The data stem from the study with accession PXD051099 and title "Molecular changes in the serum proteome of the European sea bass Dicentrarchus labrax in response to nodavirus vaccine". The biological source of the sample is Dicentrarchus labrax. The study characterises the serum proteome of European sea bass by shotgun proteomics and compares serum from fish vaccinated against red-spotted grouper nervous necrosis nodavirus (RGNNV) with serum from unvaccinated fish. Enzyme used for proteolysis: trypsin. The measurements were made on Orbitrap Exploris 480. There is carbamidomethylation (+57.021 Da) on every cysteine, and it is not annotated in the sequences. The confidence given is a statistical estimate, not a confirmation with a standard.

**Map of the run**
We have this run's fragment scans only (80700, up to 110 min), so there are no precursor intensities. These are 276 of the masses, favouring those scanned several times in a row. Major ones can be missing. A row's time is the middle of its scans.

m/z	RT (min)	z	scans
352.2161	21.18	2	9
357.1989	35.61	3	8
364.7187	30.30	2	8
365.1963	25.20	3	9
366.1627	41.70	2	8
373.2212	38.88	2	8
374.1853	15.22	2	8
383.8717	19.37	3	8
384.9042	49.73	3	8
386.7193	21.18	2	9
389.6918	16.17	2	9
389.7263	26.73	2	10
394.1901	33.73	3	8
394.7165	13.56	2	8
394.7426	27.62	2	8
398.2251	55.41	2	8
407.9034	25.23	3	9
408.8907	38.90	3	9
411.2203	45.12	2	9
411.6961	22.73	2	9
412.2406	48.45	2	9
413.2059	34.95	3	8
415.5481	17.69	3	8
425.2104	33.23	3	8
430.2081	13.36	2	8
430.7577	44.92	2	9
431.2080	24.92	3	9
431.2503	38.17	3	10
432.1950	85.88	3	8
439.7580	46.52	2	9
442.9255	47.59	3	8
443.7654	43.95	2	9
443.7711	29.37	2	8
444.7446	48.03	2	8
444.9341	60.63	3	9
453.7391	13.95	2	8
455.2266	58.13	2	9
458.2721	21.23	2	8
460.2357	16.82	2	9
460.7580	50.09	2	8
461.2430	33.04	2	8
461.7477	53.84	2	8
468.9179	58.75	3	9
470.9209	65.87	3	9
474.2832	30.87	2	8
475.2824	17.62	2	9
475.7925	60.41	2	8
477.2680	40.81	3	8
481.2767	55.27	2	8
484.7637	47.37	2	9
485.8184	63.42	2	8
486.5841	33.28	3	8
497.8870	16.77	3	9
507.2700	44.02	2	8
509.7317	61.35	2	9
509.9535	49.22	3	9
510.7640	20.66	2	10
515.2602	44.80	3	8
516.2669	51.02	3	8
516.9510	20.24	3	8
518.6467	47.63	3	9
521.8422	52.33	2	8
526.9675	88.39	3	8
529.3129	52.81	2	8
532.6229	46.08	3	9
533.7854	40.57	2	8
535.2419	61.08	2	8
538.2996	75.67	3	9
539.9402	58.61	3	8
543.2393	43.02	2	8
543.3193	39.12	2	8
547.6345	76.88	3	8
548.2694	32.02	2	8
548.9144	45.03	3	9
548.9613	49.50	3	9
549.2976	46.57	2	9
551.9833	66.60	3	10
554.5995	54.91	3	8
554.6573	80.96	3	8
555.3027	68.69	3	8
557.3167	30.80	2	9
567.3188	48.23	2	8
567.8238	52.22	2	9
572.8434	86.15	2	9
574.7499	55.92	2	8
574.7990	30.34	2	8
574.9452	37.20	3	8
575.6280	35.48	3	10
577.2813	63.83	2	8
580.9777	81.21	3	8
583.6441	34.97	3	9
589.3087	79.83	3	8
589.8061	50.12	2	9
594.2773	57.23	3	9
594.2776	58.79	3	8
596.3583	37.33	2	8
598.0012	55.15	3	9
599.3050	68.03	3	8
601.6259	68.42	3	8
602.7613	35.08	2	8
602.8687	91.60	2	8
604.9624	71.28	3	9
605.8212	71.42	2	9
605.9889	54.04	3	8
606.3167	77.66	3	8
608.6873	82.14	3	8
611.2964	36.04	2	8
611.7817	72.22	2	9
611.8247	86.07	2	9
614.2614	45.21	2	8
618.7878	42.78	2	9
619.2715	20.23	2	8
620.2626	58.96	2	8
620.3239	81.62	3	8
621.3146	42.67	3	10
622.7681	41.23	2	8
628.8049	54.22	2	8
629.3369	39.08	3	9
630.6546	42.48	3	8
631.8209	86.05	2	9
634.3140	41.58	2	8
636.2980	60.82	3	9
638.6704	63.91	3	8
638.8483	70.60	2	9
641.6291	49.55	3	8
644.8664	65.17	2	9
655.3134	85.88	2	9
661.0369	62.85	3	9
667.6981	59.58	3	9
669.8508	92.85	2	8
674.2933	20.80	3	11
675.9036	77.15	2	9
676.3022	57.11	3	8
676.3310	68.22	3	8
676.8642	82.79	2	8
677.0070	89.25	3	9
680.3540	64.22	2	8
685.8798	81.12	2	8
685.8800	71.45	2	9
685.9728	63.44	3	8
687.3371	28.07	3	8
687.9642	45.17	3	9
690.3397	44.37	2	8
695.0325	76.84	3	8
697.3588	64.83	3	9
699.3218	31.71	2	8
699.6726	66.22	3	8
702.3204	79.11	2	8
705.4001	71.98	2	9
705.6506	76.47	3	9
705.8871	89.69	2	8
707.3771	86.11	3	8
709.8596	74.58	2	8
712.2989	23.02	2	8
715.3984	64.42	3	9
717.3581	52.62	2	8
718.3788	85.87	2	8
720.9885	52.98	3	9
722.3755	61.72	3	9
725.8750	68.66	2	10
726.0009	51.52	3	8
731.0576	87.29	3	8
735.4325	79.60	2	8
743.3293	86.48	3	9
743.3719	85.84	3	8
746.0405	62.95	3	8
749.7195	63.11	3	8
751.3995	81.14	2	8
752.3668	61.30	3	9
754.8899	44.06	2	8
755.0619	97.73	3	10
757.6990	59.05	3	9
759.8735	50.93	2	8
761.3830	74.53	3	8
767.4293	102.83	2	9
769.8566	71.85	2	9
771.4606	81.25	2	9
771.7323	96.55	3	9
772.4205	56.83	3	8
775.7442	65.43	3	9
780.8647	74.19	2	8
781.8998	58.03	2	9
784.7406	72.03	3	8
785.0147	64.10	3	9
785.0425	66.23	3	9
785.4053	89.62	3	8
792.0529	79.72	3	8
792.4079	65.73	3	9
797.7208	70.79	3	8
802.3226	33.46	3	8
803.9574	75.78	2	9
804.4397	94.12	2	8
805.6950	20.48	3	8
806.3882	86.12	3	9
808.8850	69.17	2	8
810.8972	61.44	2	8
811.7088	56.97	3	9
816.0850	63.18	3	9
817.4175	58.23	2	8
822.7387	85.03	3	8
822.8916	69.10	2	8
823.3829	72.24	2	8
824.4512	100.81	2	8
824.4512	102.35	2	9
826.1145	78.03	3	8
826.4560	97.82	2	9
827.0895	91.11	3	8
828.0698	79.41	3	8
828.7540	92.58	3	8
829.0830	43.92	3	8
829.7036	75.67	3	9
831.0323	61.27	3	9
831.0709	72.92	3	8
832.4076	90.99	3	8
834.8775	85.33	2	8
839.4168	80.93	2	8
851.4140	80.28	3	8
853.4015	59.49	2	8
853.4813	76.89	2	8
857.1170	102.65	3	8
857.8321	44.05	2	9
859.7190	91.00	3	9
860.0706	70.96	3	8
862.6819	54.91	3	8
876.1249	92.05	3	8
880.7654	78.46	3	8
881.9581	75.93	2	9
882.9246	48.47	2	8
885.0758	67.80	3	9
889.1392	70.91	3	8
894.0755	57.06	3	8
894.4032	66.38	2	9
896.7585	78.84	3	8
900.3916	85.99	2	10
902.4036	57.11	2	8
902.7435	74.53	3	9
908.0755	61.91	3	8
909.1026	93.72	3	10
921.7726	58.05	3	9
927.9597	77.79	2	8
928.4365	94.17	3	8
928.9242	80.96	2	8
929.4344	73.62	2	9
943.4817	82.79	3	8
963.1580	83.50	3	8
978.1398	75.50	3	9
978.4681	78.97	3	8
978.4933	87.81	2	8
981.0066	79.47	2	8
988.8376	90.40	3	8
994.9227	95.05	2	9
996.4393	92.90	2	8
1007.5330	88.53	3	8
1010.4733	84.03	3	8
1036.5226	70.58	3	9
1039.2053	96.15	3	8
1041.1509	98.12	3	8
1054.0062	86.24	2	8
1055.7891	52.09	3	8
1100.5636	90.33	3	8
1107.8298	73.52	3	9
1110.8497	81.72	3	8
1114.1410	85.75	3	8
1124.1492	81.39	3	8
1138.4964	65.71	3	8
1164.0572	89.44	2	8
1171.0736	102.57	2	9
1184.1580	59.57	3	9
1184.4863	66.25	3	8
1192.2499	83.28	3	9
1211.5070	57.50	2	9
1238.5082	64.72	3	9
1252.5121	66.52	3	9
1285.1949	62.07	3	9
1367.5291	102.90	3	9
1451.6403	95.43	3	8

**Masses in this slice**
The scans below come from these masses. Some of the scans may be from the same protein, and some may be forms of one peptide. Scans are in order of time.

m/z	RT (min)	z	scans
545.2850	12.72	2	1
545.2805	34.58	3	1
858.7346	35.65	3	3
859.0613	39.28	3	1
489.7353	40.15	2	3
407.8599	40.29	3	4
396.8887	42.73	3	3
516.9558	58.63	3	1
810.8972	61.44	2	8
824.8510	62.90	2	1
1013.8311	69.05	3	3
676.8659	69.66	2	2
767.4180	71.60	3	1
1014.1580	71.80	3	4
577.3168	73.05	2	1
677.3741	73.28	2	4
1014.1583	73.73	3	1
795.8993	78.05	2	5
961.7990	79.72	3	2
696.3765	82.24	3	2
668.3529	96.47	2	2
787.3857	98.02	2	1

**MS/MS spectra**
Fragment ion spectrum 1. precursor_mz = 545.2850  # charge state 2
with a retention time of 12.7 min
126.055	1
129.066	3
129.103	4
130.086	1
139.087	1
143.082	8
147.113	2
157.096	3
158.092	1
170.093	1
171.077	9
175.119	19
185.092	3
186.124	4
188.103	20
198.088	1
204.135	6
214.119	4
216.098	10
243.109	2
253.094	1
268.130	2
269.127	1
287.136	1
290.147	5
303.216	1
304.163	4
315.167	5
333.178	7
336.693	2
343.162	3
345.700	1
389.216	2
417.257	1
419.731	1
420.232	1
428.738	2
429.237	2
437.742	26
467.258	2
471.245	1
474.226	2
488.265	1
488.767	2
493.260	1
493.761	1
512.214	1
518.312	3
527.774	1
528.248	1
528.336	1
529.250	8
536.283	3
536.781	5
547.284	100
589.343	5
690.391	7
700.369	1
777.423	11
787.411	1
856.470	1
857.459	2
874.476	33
Ranking:
1. NTPSTATNKR (99%)
Protein: Vitamin K-dependent protein C (A0A8C4GQZ9)
Peak assignments:
175.12 → y1
303.22 → y2
417.26 → y3
589.34 → y5
690.39 → y6
345.70 → y6++
777.42 → y7
389.22 → y7++
874.48 → y8
437.74 → y8++
488.27 → y9++
216.10 → b2
158.09 → y1-NH3
336.69 → y6-H2O++
856.47 → y8-H2O
428.74 → y8-H2O++
198.09 → b2-H2O
188.10 → a2
536.28 → p-H2O++
157.10 → PS-CO internal
185.09 → PS internal
269.13 → ATN-H2O internal
287.14 → ATN internal
429.24 → y8-H2O++ M+1
488.77 → y9++ M+1

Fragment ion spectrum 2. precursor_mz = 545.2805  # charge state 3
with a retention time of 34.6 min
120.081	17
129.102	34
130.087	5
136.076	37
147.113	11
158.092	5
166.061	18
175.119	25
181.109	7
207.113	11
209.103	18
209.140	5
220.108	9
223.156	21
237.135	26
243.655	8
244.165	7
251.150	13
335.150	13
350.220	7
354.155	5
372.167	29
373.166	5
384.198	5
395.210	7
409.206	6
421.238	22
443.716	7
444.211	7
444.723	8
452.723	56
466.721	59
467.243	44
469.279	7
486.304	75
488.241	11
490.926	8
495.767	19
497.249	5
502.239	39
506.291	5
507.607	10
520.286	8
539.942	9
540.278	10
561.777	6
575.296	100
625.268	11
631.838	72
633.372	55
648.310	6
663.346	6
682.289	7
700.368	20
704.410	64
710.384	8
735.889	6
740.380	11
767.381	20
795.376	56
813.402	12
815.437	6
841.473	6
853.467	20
Ranking:
1. YAHIGVYPLRECR (99%)
Protein: Vitamin K-dependent protein C (A0A8C4GQZ9)
Peak assignments:
175.12 → y1
335.15 → y2
497.25 → y7++
575.30 → y9++
631.84 → y10++
700.37 → y11++
735.89 → y12++
490.93 → y12+++
372.17 → b3
158.09 → y1-NH3
813.40 → y6-NH3
488.24 → y7-H2O++
354.16 → b3-H2O
467.24 → b4-H2O
207.11 → a2
136.08 → Imm-Y

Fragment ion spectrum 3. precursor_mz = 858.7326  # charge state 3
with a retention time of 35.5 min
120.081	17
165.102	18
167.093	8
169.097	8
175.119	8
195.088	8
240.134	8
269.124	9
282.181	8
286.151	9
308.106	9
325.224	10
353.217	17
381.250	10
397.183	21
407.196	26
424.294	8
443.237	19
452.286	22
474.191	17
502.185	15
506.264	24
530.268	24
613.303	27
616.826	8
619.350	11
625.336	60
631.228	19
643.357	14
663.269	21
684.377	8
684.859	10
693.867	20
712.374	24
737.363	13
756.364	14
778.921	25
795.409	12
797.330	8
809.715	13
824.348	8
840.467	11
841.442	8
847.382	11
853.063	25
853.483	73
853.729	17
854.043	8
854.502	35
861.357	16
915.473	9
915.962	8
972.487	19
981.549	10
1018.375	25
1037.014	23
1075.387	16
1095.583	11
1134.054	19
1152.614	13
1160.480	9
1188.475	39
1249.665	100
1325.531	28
Ranking:
1. FCGHENSADGIHPGNQPILSPGNR (99%)
Protein: Vitamin K-dependent protein C (A0A8C4GQZ9)
Peak assignments:
175.12 → y1
443.24 → y4
530.27 → y5
643.36 → y6
853.48 → y8
981.55 → y9
1095.58 → y10
1152.61 → y11
1249.67 → y12
625.34 → y12++
693.87 → y13++
778.92 → y15++
915.47 → y18++
972.49 → y19++
1037.01 → y20++
737.36 → y21+++
1134.05 → y22++
756.36 → y22+++
809.72 → y23+++
308.11 → b2
502.19 → b4
631.23 → b5
1018.38 → b9
1075.39 → b10
1188.48 → b11
1325.53 → b12
663.27 → b12++
797.33 → b15++
861.36 → b16++
616.83 → y12-NH3++
684.86 → y13-H2O++
474.19 → a4
1160.48 → a11
853.06 → p-NH3+++
167.09 → GH-CO internal
195.09 → GH internal
269.12 → PGN internal
397.18 → PGNQ internal
452.29 → QPIL internal
120.08 → Imm-F

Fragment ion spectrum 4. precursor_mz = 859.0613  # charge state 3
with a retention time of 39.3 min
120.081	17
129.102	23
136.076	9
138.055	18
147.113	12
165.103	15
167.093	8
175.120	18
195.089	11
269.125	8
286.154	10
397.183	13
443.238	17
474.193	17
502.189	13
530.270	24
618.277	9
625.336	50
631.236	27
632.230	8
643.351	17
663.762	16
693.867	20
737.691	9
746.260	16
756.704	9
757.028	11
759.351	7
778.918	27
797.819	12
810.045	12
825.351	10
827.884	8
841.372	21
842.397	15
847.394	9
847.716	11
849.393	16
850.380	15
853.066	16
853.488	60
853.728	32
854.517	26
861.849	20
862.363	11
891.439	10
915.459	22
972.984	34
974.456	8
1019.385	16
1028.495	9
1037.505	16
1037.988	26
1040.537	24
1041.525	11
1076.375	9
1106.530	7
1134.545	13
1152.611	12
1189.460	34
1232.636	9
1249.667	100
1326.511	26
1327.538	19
Compared with scan 3, the neutral mass is about 0.99 Da heavier. Recurring here: scan 3's y6, y8, y11, y12, y12++, y13++, y15++ and y18++. Shifted by that mass, divided by the ion's charge: scan 3's b10 to 1076.38, b11 to 1189.46, b12 to 1326.51, b12++ to 663.76, b15++ to 797.82.
Ranking:
1. FCGHEN[Deamidated]SADGIHPGNQPILSPGNR (99%)
Protein: Vitamin K-dependent protein C (A0A8C4GQZ9)
Peak assignments:
175.12 → y1
443.24 → y4
530.27 → y5
643.35 → y6
853.49 → y8
1152.61 → y11
1249.67 → y12
625.34 → y12++
693.87 → y13++
778.92 → y15++
915.46 → y18++
972.98 → y19++
1037.51 → y20++
737.69 → y21+++
1134.55 → y22++
810.05 → y23+++
502.19 → b4
631.24 → b5
746.26 → b6
1076.38 → b10
1189.46 → b11
1326.51 → b12
663.76 → b12++
797.82 → b15++
861.85 → b16++
1232.64 → y12-NH3
1028.50 → y20-H2O++
474.19 → a4
853.07 → p-H2O+++
167.09 → GH-CO internal
195.09 → GH internal
269.13 → PGN internal
397.18 → PGNQ internal
120.08 → Imm-F

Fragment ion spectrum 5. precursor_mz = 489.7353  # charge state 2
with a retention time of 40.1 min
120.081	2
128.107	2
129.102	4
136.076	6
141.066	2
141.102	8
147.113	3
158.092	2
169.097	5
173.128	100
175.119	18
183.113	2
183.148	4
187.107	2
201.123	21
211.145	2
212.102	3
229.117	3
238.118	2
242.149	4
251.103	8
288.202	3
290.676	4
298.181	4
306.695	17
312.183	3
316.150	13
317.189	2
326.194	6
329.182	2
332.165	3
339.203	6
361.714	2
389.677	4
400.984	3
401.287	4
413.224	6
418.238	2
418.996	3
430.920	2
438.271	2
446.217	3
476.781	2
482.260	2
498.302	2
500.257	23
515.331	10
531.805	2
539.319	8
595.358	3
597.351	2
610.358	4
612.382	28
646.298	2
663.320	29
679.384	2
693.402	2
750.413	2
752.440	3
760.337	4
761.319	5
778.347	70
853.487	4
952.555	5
Ranking:
1. SLDYSTHR (99%)
Protein: Vitamin K-dependent protein C (A0A8C4GQZ9)
Peak assignments:
175.12 → y1
413.22 → y3
500.26 → y4
663.32 → y5
332.17 → y5++
778.35 → y6
389.68 → y6++
446.22 → y7++
201.12 → b2
316.15 → b3
158.09 → y1-NH3
646.30 → y5-NH3
760.34 → y6-H2O
761.32 → y6-NH3
183.11 → b2-H2O
173.13 → a2
229.12 → LD internal
251.10 → YS internal
136.08 → Imm-Y

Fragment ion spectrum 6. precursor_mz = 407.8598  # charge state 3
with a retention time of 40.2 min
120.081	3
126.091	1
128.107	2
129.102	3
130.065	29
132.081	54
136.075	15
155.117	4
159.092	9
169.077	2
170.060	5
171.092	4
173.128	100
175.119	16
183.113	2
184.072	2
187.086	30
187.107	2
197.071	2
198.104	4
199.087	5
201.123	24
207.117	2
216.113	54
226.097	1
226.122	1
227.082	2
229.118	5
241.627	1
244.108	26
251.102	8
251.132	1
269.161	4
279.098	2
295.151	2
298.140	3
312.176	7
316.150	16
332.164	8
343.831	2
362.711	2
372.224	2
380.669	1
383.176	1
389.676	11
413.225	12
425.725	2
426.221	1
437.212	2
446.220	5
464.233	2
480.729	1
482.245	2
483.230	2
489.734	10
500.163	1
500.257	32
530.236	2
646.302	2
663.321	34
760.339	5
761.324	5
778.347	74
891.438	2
Against scan 5, this peptide measures about 243.10 Da heavier. Recurring here: scan 5's y1, y3, y4, y5, y5++, y6, y6++ and y7++.
Ranking:
1. GWSLDYSTHR (99%)
Protein: Vitamin K-dependent protein C (A0A8C4GQZ9)
Peak assignments:
175.12 → y1
312.18 → y2
413.23 → y3
207.12 → y3++
500.26 → y4
663.32 → y5
332.16 → y5++
778.35 → y6
389.68 → y6++
891.44 → y7
446.22 → y7++
489.73 → y8++
244.11 → b2
295.15 → y2-NH3
482.25 → y4-H2O
483.23 → y4-NH3
241.63 → y4-H2O++
646.30 → y5-NH3
760.34 → y6-H2O
761.32 → y6-NH3
380.67 → y6-H2O++
437.21 → y7-H2O++
480.73 → y8-H2O++
226.10 → b2-H2O
216.11 → a2
173.13 → SL-CO internal
183.11 → SL-H2O internal
201.12 → SL internal
229.12 → LD internal
251.10 → YS internal
279.10 → DY internal
298.14 → SLD-H2O internal
316.15 → SLD internal
136.08 → Imm-Y
159.09 → Imm-W

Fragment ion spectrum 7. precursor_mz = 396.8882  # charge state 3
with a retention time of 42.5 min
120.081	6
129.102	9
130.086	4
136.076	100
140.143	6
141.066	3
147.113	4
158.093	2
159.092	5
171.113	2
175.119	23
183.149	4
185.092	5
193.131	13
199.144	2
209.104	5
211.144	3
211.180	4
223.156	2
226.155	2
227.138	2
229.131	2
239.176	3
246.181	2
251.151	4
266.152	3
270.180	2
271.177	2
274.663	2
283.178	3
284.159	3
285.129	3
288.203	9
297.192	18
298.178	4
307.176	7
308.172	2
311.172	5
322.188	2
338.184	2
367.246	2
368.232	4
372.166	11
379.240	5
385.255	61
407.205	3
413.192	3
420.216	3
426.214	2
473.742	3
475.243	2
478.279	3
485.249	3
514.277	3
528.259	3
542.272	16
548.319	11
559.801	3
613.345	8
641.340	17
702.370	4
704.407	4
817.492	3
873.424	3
Relative to scan 2, this peptide measures about 445.18 Da lighter. Recurring here: scan 2's b3 and y1. Moved by the same mass, divided by the ion's charge: that scan's y7++ to 274.66 (y4++ here).
Ranking:
1. YAHIGVYPLR (99%)
Protein: Vitamin K-dependent protein C (A0A8C4GQZ9)
Peak assignments:
175.12 → y1
288.20 → y2
385.26 → y3
193.13 → y3++
548.32 → y4
274.66 → y4++
704.41 → y6
817.49 → y7
372.17 → b3
485.25 → b4
542.27 → b5
641.34 → b6
158.09 → y1-NH3
271.18 → y2-NH3
367.25 → y3-H2O
368.23 → y3-NH3
266.15 → y4-NH3++
514.28 → a5
613.35 → a6
171.11 → IG internal
183.15 → PL-CO internal
209.10 → AH internal
211.14 → PL internal
223.16 → HI-CO internal
251.15 → HI internal
270.18 → IGV internal
308.17 → HIG internal
322.19 → AHI internal
136.08 → Imm-Y

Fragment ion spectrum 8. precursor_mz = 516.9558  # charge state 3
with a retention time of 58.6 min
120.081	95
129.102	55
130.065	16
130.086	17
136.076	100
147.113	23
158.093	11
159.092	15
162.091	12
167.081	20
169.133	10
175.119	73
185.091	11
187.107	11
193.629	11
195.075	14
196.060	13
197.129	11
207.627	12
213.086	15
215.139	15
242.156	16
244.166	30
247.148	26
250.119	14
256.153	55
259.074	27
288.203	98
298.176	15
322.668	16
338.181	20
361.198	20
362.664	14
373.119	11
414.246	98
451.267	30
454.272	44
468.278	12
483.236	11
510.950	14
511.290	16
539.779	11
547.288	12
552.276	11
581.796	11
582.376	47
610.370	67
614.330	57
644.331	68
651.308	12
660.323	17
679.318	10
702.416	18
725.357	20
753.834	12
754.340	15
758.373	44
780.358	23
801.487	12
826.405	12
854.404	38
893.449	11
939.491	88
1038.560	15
Ranking:
1. GRVTPVLTE[Dehydrated]YLYR (50%)
2. GRVTPVLT[Dehydrated]EYLYR (40%)
Protein: Vitamin K-dependent protein C (A0A8C4GQZ9)
Peak assignments for the leading candidate:
175.12 → y1
338.18 → y2
451.27 → y3
614.33 → y4
725.36 → y5
826.41 → y6
939.49 → y7
1038.56 → y8
414.25 → b4
207.63 → b4++
256.15 → b5++
610.37 → b6
158.09 → y1-NH3
247.15 → b5-H2O++
582.38 → a6
510.95 → p-H2O+++
169.13 → PV-CO internal
185.09 → TE[Dehydrated]-CO internal
195.08 → TE[Dehydrated]-H2O internal
197.13 → PV internal
213.09 → TE[Dehydrated] internal
215.14 → LT internal
298.18 → VTP internal
136.08 → Imm-Y

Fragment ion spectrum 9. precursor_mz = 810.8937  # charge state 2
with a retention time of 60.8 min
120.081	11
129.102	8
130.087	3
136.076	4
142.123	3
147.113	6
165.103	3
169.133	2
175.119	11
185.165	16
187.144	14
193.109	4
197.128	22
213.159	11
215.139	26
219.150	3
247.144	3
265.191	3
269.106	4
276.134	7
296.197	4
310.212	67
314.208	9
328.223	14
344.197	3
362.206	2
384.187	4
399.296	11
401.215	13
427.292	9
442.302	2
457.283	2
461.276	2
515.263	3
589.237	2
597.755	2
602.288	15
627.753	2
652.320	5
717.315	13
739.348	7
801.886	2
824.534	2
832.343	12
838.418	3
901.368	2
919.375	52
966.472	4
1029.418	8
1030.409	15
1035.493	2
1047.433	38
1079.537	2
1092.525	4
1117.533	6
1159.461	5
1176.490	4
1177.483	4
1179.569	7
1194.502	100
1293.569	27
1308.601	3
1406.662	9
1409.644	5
Ranking:
1. LTLVFQSDDSNPER (99%)
Protein: Vitamin K-dependent protein C (A0A8C4GQZ9)
Peak assignments:
175.12 → y1
401.22 → y3
602.29 → y5
717.32 → y6
832.34 → y7
919.38 → y8
1047.43 → y9
1194.50 → y10
597.76 → y10++
1293.57 → y11
1406.66 → y12
215.14 → b2
328.22 → b3
427.29 → b4
384.19 → y3-NH3
901.37 → y8-H2O
1029.42 → y9-H2O
1030.41 → y9-NH3
1176.49 → y10-H2O
1177.48 → y10-NH3
589.24 → y10-NH3++
197.13 → b2-H2O
310.21 → b3-H2O
187.14 → a2
399.30 → a4
801.89 → p-H2O++
185.17 → LV-CO internal
213.16 → LV internal
219.15 → VF-CO internal
247.14 → VF internal
276.13 → FQ internal
296.20 → TLV-H2O internal
314.21 → TLV internal
461.28 → TLVF internal
120.08 → Imm-F

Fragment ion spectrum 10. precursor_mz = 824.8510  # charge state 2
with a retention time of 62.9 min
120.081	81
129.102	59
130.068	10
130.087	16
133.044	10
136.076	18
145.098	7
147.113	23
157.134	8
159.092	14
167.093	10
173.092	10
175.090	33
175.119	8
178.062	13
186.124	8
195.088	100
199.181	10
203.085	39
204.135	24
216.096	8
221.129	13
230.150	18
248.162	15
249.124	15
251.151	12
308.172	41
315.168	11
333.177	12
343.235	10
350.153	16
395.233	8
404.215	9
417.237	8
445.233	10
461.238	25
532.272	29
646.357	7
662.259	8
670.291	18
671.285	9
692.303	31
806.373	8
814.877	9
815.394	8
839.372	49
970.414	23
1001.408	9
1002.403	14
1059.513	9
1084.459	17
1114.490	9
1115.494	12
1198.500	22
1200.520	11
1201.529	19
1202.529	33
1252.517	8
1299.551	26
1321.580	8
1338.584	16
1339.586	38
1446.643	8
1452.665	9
Ranking:
1. MAFTNNMFCAGAEGK (99%)
Protein: Vitamin K-dependent protein C (A0A8C4GQZ9)
Peak assignments:
147.11 → y1
204.14 → y2
333.18 → y3
404.22 → y4
461.24 → y5
532.27 → y6
692.30 → y7
839.37 → y8
970.41 → y9
1084.46 → y10
1198.50 → y11
1299.55 → y12
203.09 → b2
350.15 → b3
129.10 → y1-H2O
130.09 → y1-NH3
186.12 → y2-H2O
315.17 → y3-H2O
662.26 → b6-NH3
175.09 → a2
216.10 → TN internal
221.13 → FT-CO internal
249.12 → FT internal
120.08 → Imm-F
133.04 → Imm-C(cam)

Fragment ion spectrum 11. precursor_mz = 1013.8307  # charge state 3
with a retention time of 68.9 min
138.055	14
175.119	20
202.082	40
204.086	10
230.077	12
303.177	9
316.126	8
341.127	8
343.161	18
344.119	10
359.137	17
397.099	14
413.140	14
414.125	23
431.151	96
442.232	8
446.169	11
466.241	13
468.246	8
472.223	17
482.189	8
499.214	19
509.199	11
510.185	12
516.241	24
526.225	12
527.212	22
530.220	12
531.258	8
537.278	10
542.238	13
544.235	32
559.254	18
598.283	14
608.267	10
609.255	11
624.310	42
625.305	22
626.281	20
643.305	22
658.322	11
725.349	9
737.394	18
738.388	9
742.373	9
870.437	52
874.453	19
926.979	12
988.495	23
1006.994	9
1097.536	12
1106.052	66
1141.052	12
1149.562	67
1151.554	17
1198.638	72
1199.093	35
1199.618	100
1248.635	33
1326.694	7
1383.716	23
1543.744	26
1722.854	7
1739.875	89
Ranking:
1. SNNDIVVSPTCLPVCGQPINHISAYQR (99%)
Protein: Vitamin K-dependent protein C (A0A8C4GQZ9)
Peak assignments:
175.12 → y1
303.18 → y2
466.24 → y3
537.28 → y4
624.31 → y5
737.39 → y6
874.45 → y7
988.50 → y8
1198.64 → y10
1326.69 → y11
1383.72 → y12
1543.74 → y13
1739.88 → y15
870.44 → y15++
926.98 → y16++
1006.99 → y17++
1106.05 → y19++
1149.56 → y20++
1199.09 → y21++
1248.64 → y22++
202.08 → b2
316.13 → b3
431.15 → b4
544.24 → b5
643.31 → b6
742.37 → b7
1722.85 → y15-NH3
1097.54 → y19-NH3++
1141.05 → y20-NH3++
413.14 → b4-H2O
414.13 → b4-NH3
526.23 → b5-H2O
527.21 → b5-NH3
626.28 → b6-NH3
725.35 → b7-NH3
516.24 → a5
230.08 → ND internal
341.13 → PTC-H2O internal
343.16 → NDI internal
344.12 → NND internal
359.14 → PTC internal
442.23 → NDIV internal
446.17 → SPTC internal
472.22 → PTCL internal
542.24 → PVCGQ internal

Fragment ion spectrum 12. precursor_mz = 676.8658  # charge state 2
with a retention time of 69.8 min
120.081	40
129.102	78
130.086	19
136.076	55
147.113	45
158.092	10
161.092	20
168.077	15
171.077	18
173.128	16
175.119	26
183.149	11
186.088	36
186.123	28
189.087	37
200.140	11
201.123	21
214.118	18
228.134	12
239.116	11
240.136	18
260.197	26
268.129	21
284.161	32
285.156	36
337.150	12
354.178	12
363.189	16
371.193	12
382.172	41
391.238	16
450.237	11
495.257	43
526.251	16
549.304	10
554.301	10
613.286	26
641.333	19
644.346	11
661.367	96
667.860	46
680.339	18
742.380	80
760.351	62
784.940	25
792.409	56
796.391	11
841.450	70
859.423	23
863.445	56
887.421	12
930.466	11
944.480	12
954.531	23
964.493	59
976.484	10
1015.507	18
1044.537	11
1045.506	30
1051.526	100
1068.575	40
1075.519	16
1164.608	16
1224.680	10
Ranking:
1. QGVNLVTSYMLK (99%)
Protein: Vitamin K-dependent protein C (A0A8C4GQZ9)
Peak assignments:
147.11 → y1
260.20 → y2
391.24 → y3
554.30 → y4
641.33 → y5
742.38 → y6
841.45 → y7
954.53 → y8
1068.58 → y9
186.09 → b2
285.16 → b3
129.10 → y1-H2O
130.09 → y1-NH3
168.08 → b2-H2O
268.13 → b3-NH3
382.17 → b4-NH3
495.26 → b5-NH3
944.48 → b9-H2O
1075.52 → b10-H2O
158.09 → a2
667.86 → p-H2O++
136.08 → Imm-Y
Another precursor seems to contribute: TSLSTAMPEFIR (2+), giving y1 175.12, b2 189.09, y5 661.37, y6 792.41, y7 863.45, y8 964.49, y9 1051.53, y10 1164.61

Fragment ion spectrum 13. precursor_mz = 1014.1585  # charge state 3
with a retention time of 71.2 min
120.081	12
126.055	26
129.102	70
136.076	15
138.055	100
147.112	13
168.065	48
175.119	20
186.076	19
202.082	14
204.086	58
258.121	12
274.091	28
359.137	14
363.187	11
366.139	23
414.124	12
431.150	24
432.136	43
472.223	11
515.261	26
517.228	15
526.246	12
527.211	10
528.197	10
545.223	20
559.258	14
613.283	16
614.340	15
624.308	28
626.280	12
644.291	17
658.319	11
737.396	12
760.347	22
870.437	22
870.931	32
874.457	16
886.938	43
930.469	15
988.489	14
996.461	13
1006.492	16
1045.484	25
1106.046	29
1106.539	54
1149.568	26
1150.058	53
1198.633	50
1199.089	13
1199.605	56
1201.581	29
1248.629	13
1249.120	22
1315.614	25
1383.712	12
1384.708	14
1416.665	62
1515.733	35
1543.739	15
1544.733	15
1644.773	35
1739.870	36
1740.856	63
Compared with scan 11, this peptide measures about 0.98 Da heavier. Shared peaks include scan 11's y12, y13, y15, y15++, y19++, y20++, y21++ and y22++. Moved by the same mass: that scan's b4 to 432.14, b5 to 545.22, b6 to 644.29.
Ranking:
1. SNN[Deamidated]DIVVSPTCLPVCGQPINHISAYQR (90%)
2. SN[Deamidated]NDIVVSPTCLPVCGQPINHISAYQR (10%)
Protein: Vitamin K-dependent protein C (A0A8C4GQZ9)
Peak assignments for the leading candidate:
175.12 → y1
624.31 → y5
737.40 → y6
874.46 → y7
988.49 → y8
1198.63 → y10
1383.71 → y12
1543.74 → y13
1739.87 → y15
870.44 → y15++
1106.05 → y19++
1149.57 → y20++
1199.09 → y21++
1248.63 → y22++
202.08 → b2
432.14 → b4
545.22 → b5
644.29 → b6
414.12 → b4-H2O
527.21 → b5-H2O
528.20 → b5-NH3
626.28 → b6-H2O
517.23 → a5
359.14 → PTC internal
472.22 → PTCL internal
136.08 → Imm-Y
870.93 → y15++ M+1
1106.54 → y19++ M+1
1249.12 → y22++ M+1
1384.71 → y12 M+1
1544.73 → y13 M+1

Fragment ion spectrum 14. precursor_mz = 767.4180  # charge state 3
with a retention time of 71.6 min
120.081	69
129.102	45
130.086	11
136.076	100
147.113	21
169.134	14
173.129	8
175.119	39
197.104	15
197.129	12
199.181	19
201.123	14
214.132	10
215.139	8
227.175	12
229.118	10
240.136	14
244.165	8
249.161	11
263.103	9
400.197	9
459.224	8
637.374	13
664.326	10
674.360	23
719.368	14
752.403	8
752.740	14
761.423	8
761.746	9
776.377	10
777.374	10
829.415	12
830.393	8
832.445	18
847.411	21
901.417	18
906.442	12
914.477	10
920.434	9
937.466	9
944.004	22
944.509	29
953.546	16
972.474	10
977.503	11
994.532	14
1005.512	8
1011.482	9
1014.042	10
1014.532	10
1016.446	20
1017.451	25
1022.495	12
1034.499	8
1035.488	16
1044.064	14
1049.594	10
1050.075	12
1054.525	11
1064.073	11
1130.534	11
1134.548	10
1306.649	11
Ranking:
1. GRVTPVLTEYLYRDYISVR (90%)
Protein: Vitamin K-dependent protein C (A0A8C4GQZ9)
Peak assignments:
175.12 → y1
637.37 → y5
752.40 → y6
674.36 → y10++
944.00 → y15++
994.53 → y16++
1044.06 → y17++
214.13 → b2
953.55 → b9
832.45 → b14++
1014.04 → b17++
1054.53 → y8-NH3
197.10 → b2-NH3
1005.51 → b17-NH3++
761.42 → p-H2O+++
761.75 → p-NH3+++
136.08 → Imm-Y
944.51 → y15++ M+1

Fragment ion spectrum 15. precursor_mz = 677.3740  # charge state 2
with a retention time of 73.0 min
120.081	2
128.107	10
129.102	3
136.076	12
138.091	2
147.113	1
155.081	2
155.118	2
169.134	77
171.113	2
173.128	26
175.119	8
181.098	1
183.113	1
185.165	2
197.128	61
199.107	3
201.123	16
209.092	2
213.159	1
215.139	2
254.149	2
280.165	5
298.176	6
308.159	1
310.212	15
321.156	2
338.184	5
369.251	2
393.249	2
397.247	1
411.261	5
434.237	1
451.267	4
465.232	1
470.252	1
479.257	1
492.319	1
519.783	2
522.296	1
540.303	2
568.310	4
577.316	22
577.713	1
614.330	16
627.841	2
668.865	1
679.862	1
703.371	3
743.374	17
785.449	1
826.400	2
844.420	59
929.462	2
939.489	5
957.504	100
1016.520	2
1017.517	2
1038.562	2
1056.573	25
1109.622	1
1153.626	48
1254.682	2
Ranking:
1. VTPVLTEYLYR (99%)
Protein: Vitamin K-dependent protein C (A0A8C4GQZ9)
Peak assignments:
175.12 → y1
338.18 → y2
451.27 → y3
614.33 → y4
743.37 → y5
844.42 → y6
957.50 → y7
479.26 → y7++
1056.57 → y8
1153.63 → y9
577.32 → y9++
1254.68 → y10
627.84 → y10++
201.12 → b2
298.18 → b3
397.25 → b4
321.16 → y2-NH3
434.24 → y3-NH3
939.49 → y7-H2O
470.25 → y7-H2O++
1038.56 → y8-H2O
519.78 → y8-H2O++
568.31 → y9-H2O++
183.11 → b2-H2O
280.17 → b3-H2O
492.32 → b5-H2O
173.13 → a2
369.25 → a4
668.87 → p-NH3++
169.13 → PV-CO internal
171.11 → TP-CO internal
181.10 → TP-H2O internal
185.17 → VL-CO internal
197.13 → PV internal
199.11 → TP internal
213.16 → VL internal
215.14 → LT internal
310.21 → PVL internal
411.26 → TPVL internal
540.30 → PVLTE internal
703.37 → PVLTEY internal
136.08 → Imm-Y

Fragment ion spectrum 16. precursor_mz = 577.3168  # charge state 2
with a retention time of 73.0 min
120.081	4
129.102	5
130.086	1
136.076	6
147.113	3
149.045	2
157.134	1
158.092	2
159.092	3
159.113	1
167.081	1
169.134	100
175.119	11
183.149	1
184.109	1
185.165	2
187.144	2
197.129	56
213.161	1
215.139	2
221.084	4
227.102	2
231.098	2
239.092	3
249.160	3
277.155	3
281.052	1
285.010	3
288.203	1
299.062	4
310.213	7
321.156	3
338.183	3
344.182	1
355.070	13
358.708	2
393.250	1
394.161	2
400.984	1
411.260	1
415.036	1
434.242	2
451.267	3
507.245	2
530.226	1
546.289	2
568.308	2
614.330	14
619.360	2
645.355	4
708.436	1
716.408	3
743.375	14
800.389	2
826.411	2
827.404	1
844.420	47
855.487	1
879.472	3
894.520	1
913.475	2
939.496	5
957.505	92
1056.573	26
Against scan 15, this peptide measures about 200.11 Da lighter. Shared peaks include that scan's y1, y2, y3, y4, y5, y6, y7 and y8. Moved by the same mass: that scan's b4 to 197.13 (b2 here).
Ranking:
1. PVLTEYLYR (99%)
Protein: Vitamin K-dependent protein C (A0A8C4GQZ9)
Peak assignments:
175.12 → y1
338.18 → y2
451.27 → y3
614.33 → y4
743.38 → y5
844.42 → y6
957.51 → y7
1056.57 → y8
197.13 → b2
310.21 → b3
411.26 → b4
158.09 → y1-NH3
321.16 → y2-NH3
434.24 → y3-NH3
826.41 → y6-H2O
939.50 → y7-H2O
393.25 → b4-H2O
169.13 → a2
568.31 → p-H2O++
185.17 → VL-CO internal
187.14 → LT-CO internal
213.16 → VL internal
215.14 → LT internal
231.10 → TE internal
249.16 → YL-CO internal
277.16 → YL internal
344.18 → LTE internal
394.16 → TEY internal
507.25 → LTEY internal
136.08 → Imm-Y

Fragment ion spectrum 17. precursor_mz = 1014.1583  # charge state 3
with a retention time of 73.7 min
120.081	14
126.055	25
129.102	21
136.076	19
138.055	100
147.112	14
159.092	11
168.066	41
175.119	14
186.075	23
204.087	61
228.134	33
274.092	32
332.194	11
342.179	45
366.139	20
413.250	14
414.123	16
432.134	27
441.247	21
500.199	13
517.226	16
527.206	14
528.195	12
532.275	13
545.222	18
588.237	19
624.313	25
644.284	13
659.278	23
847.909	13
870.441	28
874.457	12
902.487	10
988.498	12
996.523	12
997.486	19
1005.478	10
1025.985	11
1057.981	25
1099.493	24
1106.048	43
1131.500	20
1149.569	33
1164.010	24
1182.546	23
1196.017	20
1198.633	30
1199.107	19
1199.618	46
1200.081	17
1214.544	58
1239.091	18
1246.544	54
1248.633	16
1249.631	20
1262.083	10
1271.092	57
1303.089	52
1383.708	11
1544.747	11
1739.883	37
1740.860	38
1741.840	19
Same precursor as scan 13, but 2 min later. A modification may sit on another residue here, which would move the fragments between the two sites. Recurring here: scan 13's y10, y12, y15, y15++, y19++, y20++, y21++ and y22++.
Ranking:
1. SN[Deamidated]NDIVVSPTCLPVCGQPINHISAYQR (55%)
2. SNN[Deamidated]DIVVSPTCLPVCGQPINHISAYQR (35%)
Protein: Vitamin K-dependent protein C (A0A8C4GQZ9)
Peak assignments for the leading candidate:
175.12 → y1
624.31 → y5
874.46 → y7
988.50 → y8
1198.63 → y10
1383.71 → y12
1739.88 → y15
870.44 → y15++
1106.05 → y19++
1149.57 → y20++
1199.11 → y21++
1248.63 → y22++
432.13 → b4
545.22 → b5
644.28 → b6
414.12 → b4-H2O
527.21 → b5-H2O
528.20 → b5-NH3
1200.08 → b22-H2O++
517.23 → a5
136.08 → Imm-Y
1199.62 → y21++ M+1

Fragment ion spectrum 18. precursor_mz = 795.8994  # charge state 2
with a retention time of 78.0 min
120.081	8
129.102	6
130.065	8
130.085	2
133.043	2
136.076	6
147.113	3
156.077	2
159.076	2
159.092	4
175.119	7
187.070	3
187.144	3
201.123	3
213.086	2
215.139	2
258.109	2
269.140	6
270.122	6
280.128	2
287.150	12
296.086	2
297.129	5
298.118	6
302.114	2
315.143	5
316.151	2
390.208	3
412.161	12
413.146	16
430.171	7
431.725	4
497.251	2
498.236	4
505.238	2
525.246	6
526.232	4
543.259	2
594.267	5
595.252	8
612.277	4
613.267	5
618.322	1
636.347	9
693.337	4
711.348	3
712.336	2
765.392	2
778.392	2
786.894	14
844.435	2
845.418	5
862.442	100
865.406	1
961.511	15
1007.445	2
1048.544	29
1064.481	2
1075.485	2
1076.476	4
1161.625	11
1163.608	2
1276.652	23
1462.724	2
Ranking:
1. QWDLSVPEGYQLR (99%)
Protein: Vitamin K-dependent protein C (A0A8C4GQZ9)
Peak assignments:
175.12 → y1
636.35 → y5
765.39 → y6
862.44 → y7
431.73 → y7++
961.51 → y8
1048.54 → y9
1161.63 → y10
1276.65 → y11
1462.72 → y12
315.14 → b2
430.17 → b3
543.26 → b4
844.44 → y7-H2O
845.42 → y7-NH3
298.12 → b2-NH3
412.16 → b3-H2O
413.15 → b3-NH3
525.25 → b4-H2O
526.23 → b4-NH3
612.28 → b5-H2O
613.27 → b5-NH3
711.35 → b6-H2O
712.34 → b6-NH3
287.15 → a2
786.89 → p-H2O++
159.08 → EG-CO internal
187.07 → EG internal
201.12 → LS internal
302.11 → WD internal
316.15 → DLS internal
136.08 → Imm-Y
159.09 → Imm-W

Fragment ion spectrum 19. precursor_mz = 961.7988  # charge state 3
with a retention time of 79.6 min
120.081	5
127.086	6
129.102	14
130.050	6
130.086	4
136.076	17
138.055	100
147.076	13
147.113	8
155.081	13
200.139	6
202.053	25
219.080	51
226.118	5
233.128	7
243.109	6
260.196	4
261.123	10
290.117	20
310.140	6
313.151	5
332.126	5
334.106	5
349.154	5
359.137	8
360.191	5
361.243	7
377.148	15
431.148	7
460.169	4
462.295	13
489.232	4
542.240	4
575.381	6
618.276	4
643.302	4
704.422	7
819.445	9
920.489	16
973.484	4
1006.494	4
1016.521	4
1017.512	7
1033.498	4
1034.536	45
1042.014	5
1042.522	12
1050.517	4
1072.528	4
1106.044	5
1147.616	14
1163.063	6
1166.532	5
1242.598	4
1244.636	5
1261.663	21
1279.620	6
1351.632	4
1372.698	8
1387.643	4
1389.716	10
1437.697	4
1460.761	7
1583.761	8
Compared with scan 11, this peptide measures about 156.10 Da lighter. The peaks in common include that scan's b4 and b6. Moved by the same mass: that scan's y2 to 147.08 (y1 here), y3 to 310.14 (y2 here), y10 to 1042.52 (y9 here), y13 to 1387.64 (y12 here), y15 to 1583.76 (y14 here).
Ranking:
1. SNNDIVVSPTCLPVCGQPINHISAYQ (80%)
Protein: Vitamin K-dependent protein C (A0A8C4GQZ9), if the peptide is right
Peak assignments:
147.08 → y1
310.14 → y2
1042.52 → y9
1387.64 → y12
1583.76 → y14
431.15 → b4
643.30 → b6
130.05 → y1-NH3
136.08 → Imm-Y

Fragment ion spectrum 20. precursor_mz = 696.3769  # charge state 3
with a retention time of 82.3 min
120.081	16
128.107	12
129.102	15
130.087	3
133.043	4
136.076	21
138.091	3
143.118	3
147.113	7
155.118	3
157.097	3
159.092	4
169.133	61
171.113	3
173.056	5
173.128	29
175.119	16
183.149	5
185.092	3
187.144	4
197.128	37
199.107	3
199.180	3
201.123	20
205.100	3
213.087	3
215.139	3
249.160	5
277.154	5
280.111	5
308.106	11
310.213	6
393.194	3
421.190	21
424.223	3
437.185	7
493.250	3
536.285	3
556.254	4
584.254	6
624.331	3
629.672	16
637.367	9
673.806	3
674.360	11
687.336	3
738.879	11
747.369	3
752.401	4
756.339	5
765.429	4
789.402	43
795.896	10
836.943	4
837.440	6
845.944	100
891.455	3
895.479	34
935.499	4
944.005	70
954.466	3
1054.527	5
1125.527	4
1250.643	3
Relative to scan 14, the neutral mass is about 213.12 Da lighter. Shared peaks include that scan's y1, y5, y6, y10++ and y15++.
Ranking:
1. VTPVLTEYLYRDYISVR (99%)
Protein: Vitamin K-dependent protein C (A0A8C4GQZ9)
Peak assignments:
175.12 → y1
637.37 → y5
752.40 → y6
536.29 → y8++
674.36 → y10++
738.88 → y11++
789.40 → y12++
845.94 → y13++
895.48 → y14++
944.01 → y15++
629.67 → y15+++
201.12 → b2
1054.53 → y8-NH3
836.94 → y13-H2O++
935.50 → y15-NH3++
173.13 → a2
169.13 → PV-CO internal
171.11 → TP-CO internal
187.14 → LT-CO internal
197.13 → PV internal
199.11 → TP internal
215.14 → LT internal
249.16 → YL-CO internal
277.15 → YL internal
310.21 → PVL internal
136.08 → Imm-Y
837.44 → y13-H2O++ M+1

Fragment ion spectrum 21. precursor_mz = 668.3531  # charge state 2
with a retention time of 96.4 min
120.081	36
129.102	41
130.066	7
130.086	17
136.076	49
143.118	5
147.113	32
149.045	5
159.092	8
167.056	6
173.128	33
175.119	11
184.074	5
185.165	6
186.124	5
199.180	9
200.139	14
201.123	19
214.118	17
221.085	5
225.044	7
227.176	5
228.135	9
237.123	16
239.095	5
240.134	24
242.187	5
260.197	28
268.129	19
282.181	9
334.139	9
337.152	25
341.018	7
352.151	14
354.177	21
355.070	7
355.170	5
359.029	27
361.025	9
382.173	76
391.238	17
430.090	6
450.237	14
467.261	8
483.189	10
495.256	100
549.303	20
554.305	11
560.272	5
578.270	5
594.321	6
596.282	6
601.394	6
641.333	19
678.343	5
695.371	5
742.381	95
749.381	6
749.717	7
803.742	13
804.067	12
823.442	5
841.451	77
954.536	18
Compared with scan 12, this peptide measures about 17.03 Da lighter. The peaks in common include scan 12's y1, y2, y3, y4, y5, y6, y7 and y8. Moved by the same mass: scan 12's b3 to 268.13.
Ranking:
1. [Gln->pyro-Glu]-QGVNLVTSYMLK (99%)
Protein: Vitamin K-dependent protein C (A0A8C4GQZ9)
Peak assignments:
147.11 → y1
260.20 → y2
391.24 → y3
554.31 → y4
641.33 → y5
742.38 → y6
841.45 → y7
954.54 → y8
268.13 → b3
382.17 → b4
495.26 → b5
594.32 → b6
695.37 → b7
129.10 → y1-H2O
130.09 → y1-NH3
242.19 → y2-H2O
823.44 → y7-H2O
678.34 → b7-NH3
240.13 → a3
354.18 → a4
467.26 → a5
173.13 → VT-CO internal
186.12 → VN-CO internal
200.14 → NL-CO internal
201.12 → VT internal
214.12 → VN internal
228.14 → NL internal
334.14 → TSY-H2O internal
352.15 → TSY internal
483.19 → TSYM internal
136.08 → Imm-Y

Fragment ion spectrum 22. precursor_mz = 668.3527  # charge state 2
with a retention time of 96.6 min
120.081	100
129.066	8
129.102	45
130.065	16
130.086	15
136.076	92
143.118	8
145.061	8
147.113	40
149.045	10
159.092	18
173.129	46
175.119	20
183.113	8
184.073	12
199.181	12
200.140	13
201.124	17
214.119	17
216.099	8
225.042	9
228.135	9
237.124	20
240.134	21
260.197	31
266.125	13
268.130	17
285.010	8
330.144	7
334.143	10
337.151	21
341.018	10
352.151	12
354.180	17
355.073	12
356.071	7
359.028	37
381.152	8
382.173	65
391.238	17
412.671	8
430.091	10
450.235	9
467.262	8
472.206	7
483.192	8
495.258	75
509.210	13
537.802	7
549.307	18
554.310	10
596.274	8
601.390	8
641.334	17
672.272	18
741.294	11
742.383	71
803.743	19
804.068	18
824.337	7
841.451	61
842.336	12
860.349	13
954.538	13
Same precursor as scan 21 and at about the same time. The peaks in common include that scan's b5, y1, y2, y3, y5, y6, y7 and y8.
Ranking:
1. [Gln->pyro-Glu]-QGVNLVTSYMLK (99%)
Protein: Vitamin K-dependent protein C (A0A8C4GQZ9)
Peak assignments:
147.11 → y1
260.20 → y2
391.24 → y3
641.33 → y5
742.38 → y6
841.45 → y7
954.54 → y8
268.13 → b3
382.17 → b4
495.26 → b5
129.10 → y1-H2O
130.09 → y1-NH3
240.13 → a3
354.18 → a4
467.26 → a5
173.13 → VT-CO internal
183.11 → VT-H2O internal
200.14 → NL-CO internal
201.12 → VT internal
214.12 → VN internal
228.14 → NL internal
334.14 → TSY-H2O internal
352.15 → TSY internal
483.19 → TSYM internal
136.08 → Imm-Y

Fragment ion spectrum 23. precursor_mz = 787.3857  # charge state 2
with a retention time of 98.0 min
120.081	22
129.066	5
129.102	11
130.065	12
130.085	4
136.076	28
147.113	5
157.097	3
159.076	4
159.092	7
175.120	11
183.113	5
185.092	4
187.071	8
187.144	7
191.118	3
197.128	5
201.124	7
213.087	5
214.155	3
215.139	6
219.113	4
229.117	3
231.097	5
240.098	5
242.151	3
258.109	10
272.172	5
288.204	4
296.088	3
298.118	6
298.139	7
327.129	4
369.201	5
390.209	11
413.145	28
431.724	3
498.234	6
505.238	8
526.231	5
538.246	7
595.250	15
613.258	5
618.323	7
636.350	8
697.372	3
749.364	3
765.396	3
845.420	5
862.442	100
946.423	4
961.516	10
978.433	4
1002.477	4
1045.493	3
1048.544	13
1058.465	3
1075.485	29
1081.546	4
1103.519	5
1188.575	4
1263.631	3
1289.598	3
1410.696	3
Compared with scan 18, the neutral mass is about 17.03 Da lighter. Recurring here: scan 18's y1, y5, y6, y7, y7++, y8 and y9. Moved by the same mass: that scan's b2 to 298.12, b3 to 413.15, b4 to 526.23.
Ranking:
1. [Gln->pyro-Glu]-QWDLSVPEGYQLR (99%)
Protein: Vitamin K-dependent protein C (A0A8C4GQZ9)
Peak assignments:
175.12 → y1
288.20 → y2
636.35 → y5
765.40 → y6
862.44 → y7
431.72 → y7++
961.52 → y8
1048.54 → y9
298.12 → b2
413.15 → b3
526.23 → b4
613.26 → b5
845.42 → y7-NH3
595.25 → b5-H2O
978.43 → b9-NH3
498.23 → a4
183.11 → LS-H2O internal
197.13 → VP internal
201.12 → LS internal
214.16 → QL-CO internal
229.12 → DL internal
242.15 → QL internal
136.08 → Imm-Y
159.09 → Imm-W
Another precursor seems to contribute: GEALTEETDVQLPDNMIDGSAR (3+), giving b2 187.07, b3 258.11, y4 390.21, y5 505.24, y6 618.32, y7 749.36, y10 1075.49, y11 1188.58

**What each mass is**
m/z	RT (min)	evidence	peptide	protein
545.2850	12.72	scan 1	NTPSTATNKR	Vitamin K-dependent protein C (A0A8C4GQZ9)
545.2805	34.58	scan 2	YAHIGVYPLRECR	Vitamin K-dependent protein C (A0A8C4GQZ9)
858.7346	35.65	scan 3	FCGHENSADGIHPGNQPILSPGNR	Vitamin K-dependent protein C (A0A8C4GQZ9)
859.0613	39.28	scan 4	FCGHEN[Deamidated]SADGIHPGNQPILSPGNR	Vitamin K-dependent protein C (A0A8C4GQZ9)
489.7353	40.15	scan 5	SLDYSTHR	Vitamin K-dependent protein C (A0A8C4GQZ9)
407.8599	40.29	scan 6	GWSLDYSTHR	Vitamin K-dependent protein C (A0A8C4GQZ9)
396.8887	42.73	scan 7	YAHIGVYPLR	Vitamin K-dependent protein C (A0A8C4GQZ9)
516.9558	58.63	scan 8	GRVTPVLTE[Dehydrated]YLYR (site uncertain)	Vitamin K-dependent protein C (A0A8C4GQZ9)
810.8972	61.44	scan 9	LTLVFQSDDSNPER	Vitamin K-dependent protein C (A0A8C4GQZ9)
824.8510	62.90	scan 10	MAFTNNMFCAGAEGK	Vitamin K-dependent protein C (A0A8C4GQZ9)
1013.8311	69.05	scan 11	SNNDIVVSPTCLPVCGQPINHISAYQR	Vitamin K-dependent protein C (A0A8C4GQZ9)
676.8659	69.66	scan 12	QGVNLVTSYMLK	Vitamin K-dependent protein C (A0A8C4GQZ9)
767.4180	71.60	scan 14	GRVTPVLTEYLYRDYISVR	Vitamin K-dependent protein C (A0A8C4GQZ9)
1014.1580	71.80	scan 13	SNN[Deamidated]DIVVSPTCLPVCGQPINHISAYQR (site uncertain)	Vitamin K-dependent protein C (A0A8C4GQZ9)
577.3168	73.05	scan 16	PVLTEYLYR	Vitamin K-dependent protein C (A0A8C4GQZ9)
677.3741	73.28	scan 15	VTPVLTEYLYR	Vitamin K-dependent protein C (A0A8C4GQZ9)
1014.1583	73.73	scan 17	SN[Deamidated]NDIVVSPTCLPVCGQPINHISAYQR (site uncertain)	Vitamin K-dependent protein C (A0A8C4GQZ9)
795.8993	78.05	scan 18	QWDLSVPEGYQLR	Vitamin K-dependent protein C (A0A8C4GQZ9)
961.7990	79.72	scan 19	SNNDIVVSPTCLPVCGQPINHISAYQ (uncertain)	Vitamin K-dependent protein C (A0A8C4GQZ9), if the peptide is right
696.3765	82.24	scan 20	VTPVLTEYLYRDYISVR	Vitamin K-dependent protein C (A0A8C4GQZ9)
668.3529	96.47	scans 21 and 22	[Gln->pyro-Glu]-QGVNLVTSYMLK	Vitamin K-dependent protein C (A0A8C4GQZ9)
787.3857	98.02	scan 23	[Gln->pyro-Glu]-QWDLSVPEGYQLR	Vitamin K-dependent protein C (A0A8C4GQZ9)

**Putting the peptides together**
- Scans 1, 2, 3, 4, 5, 6, 7, 8, 9, 10, 11, 12, 13, 14, 15, 16, 17, 18, 20, 21, 22 and 23: 16 peptides of Vitamin K-dependent protein C (A0A8C4GQZ9). These scans cover residues 307-356, 387-399, 430-467, 637-646, 658-676 and 769-795 of its 1036 residues. Scan 19 may belong here too.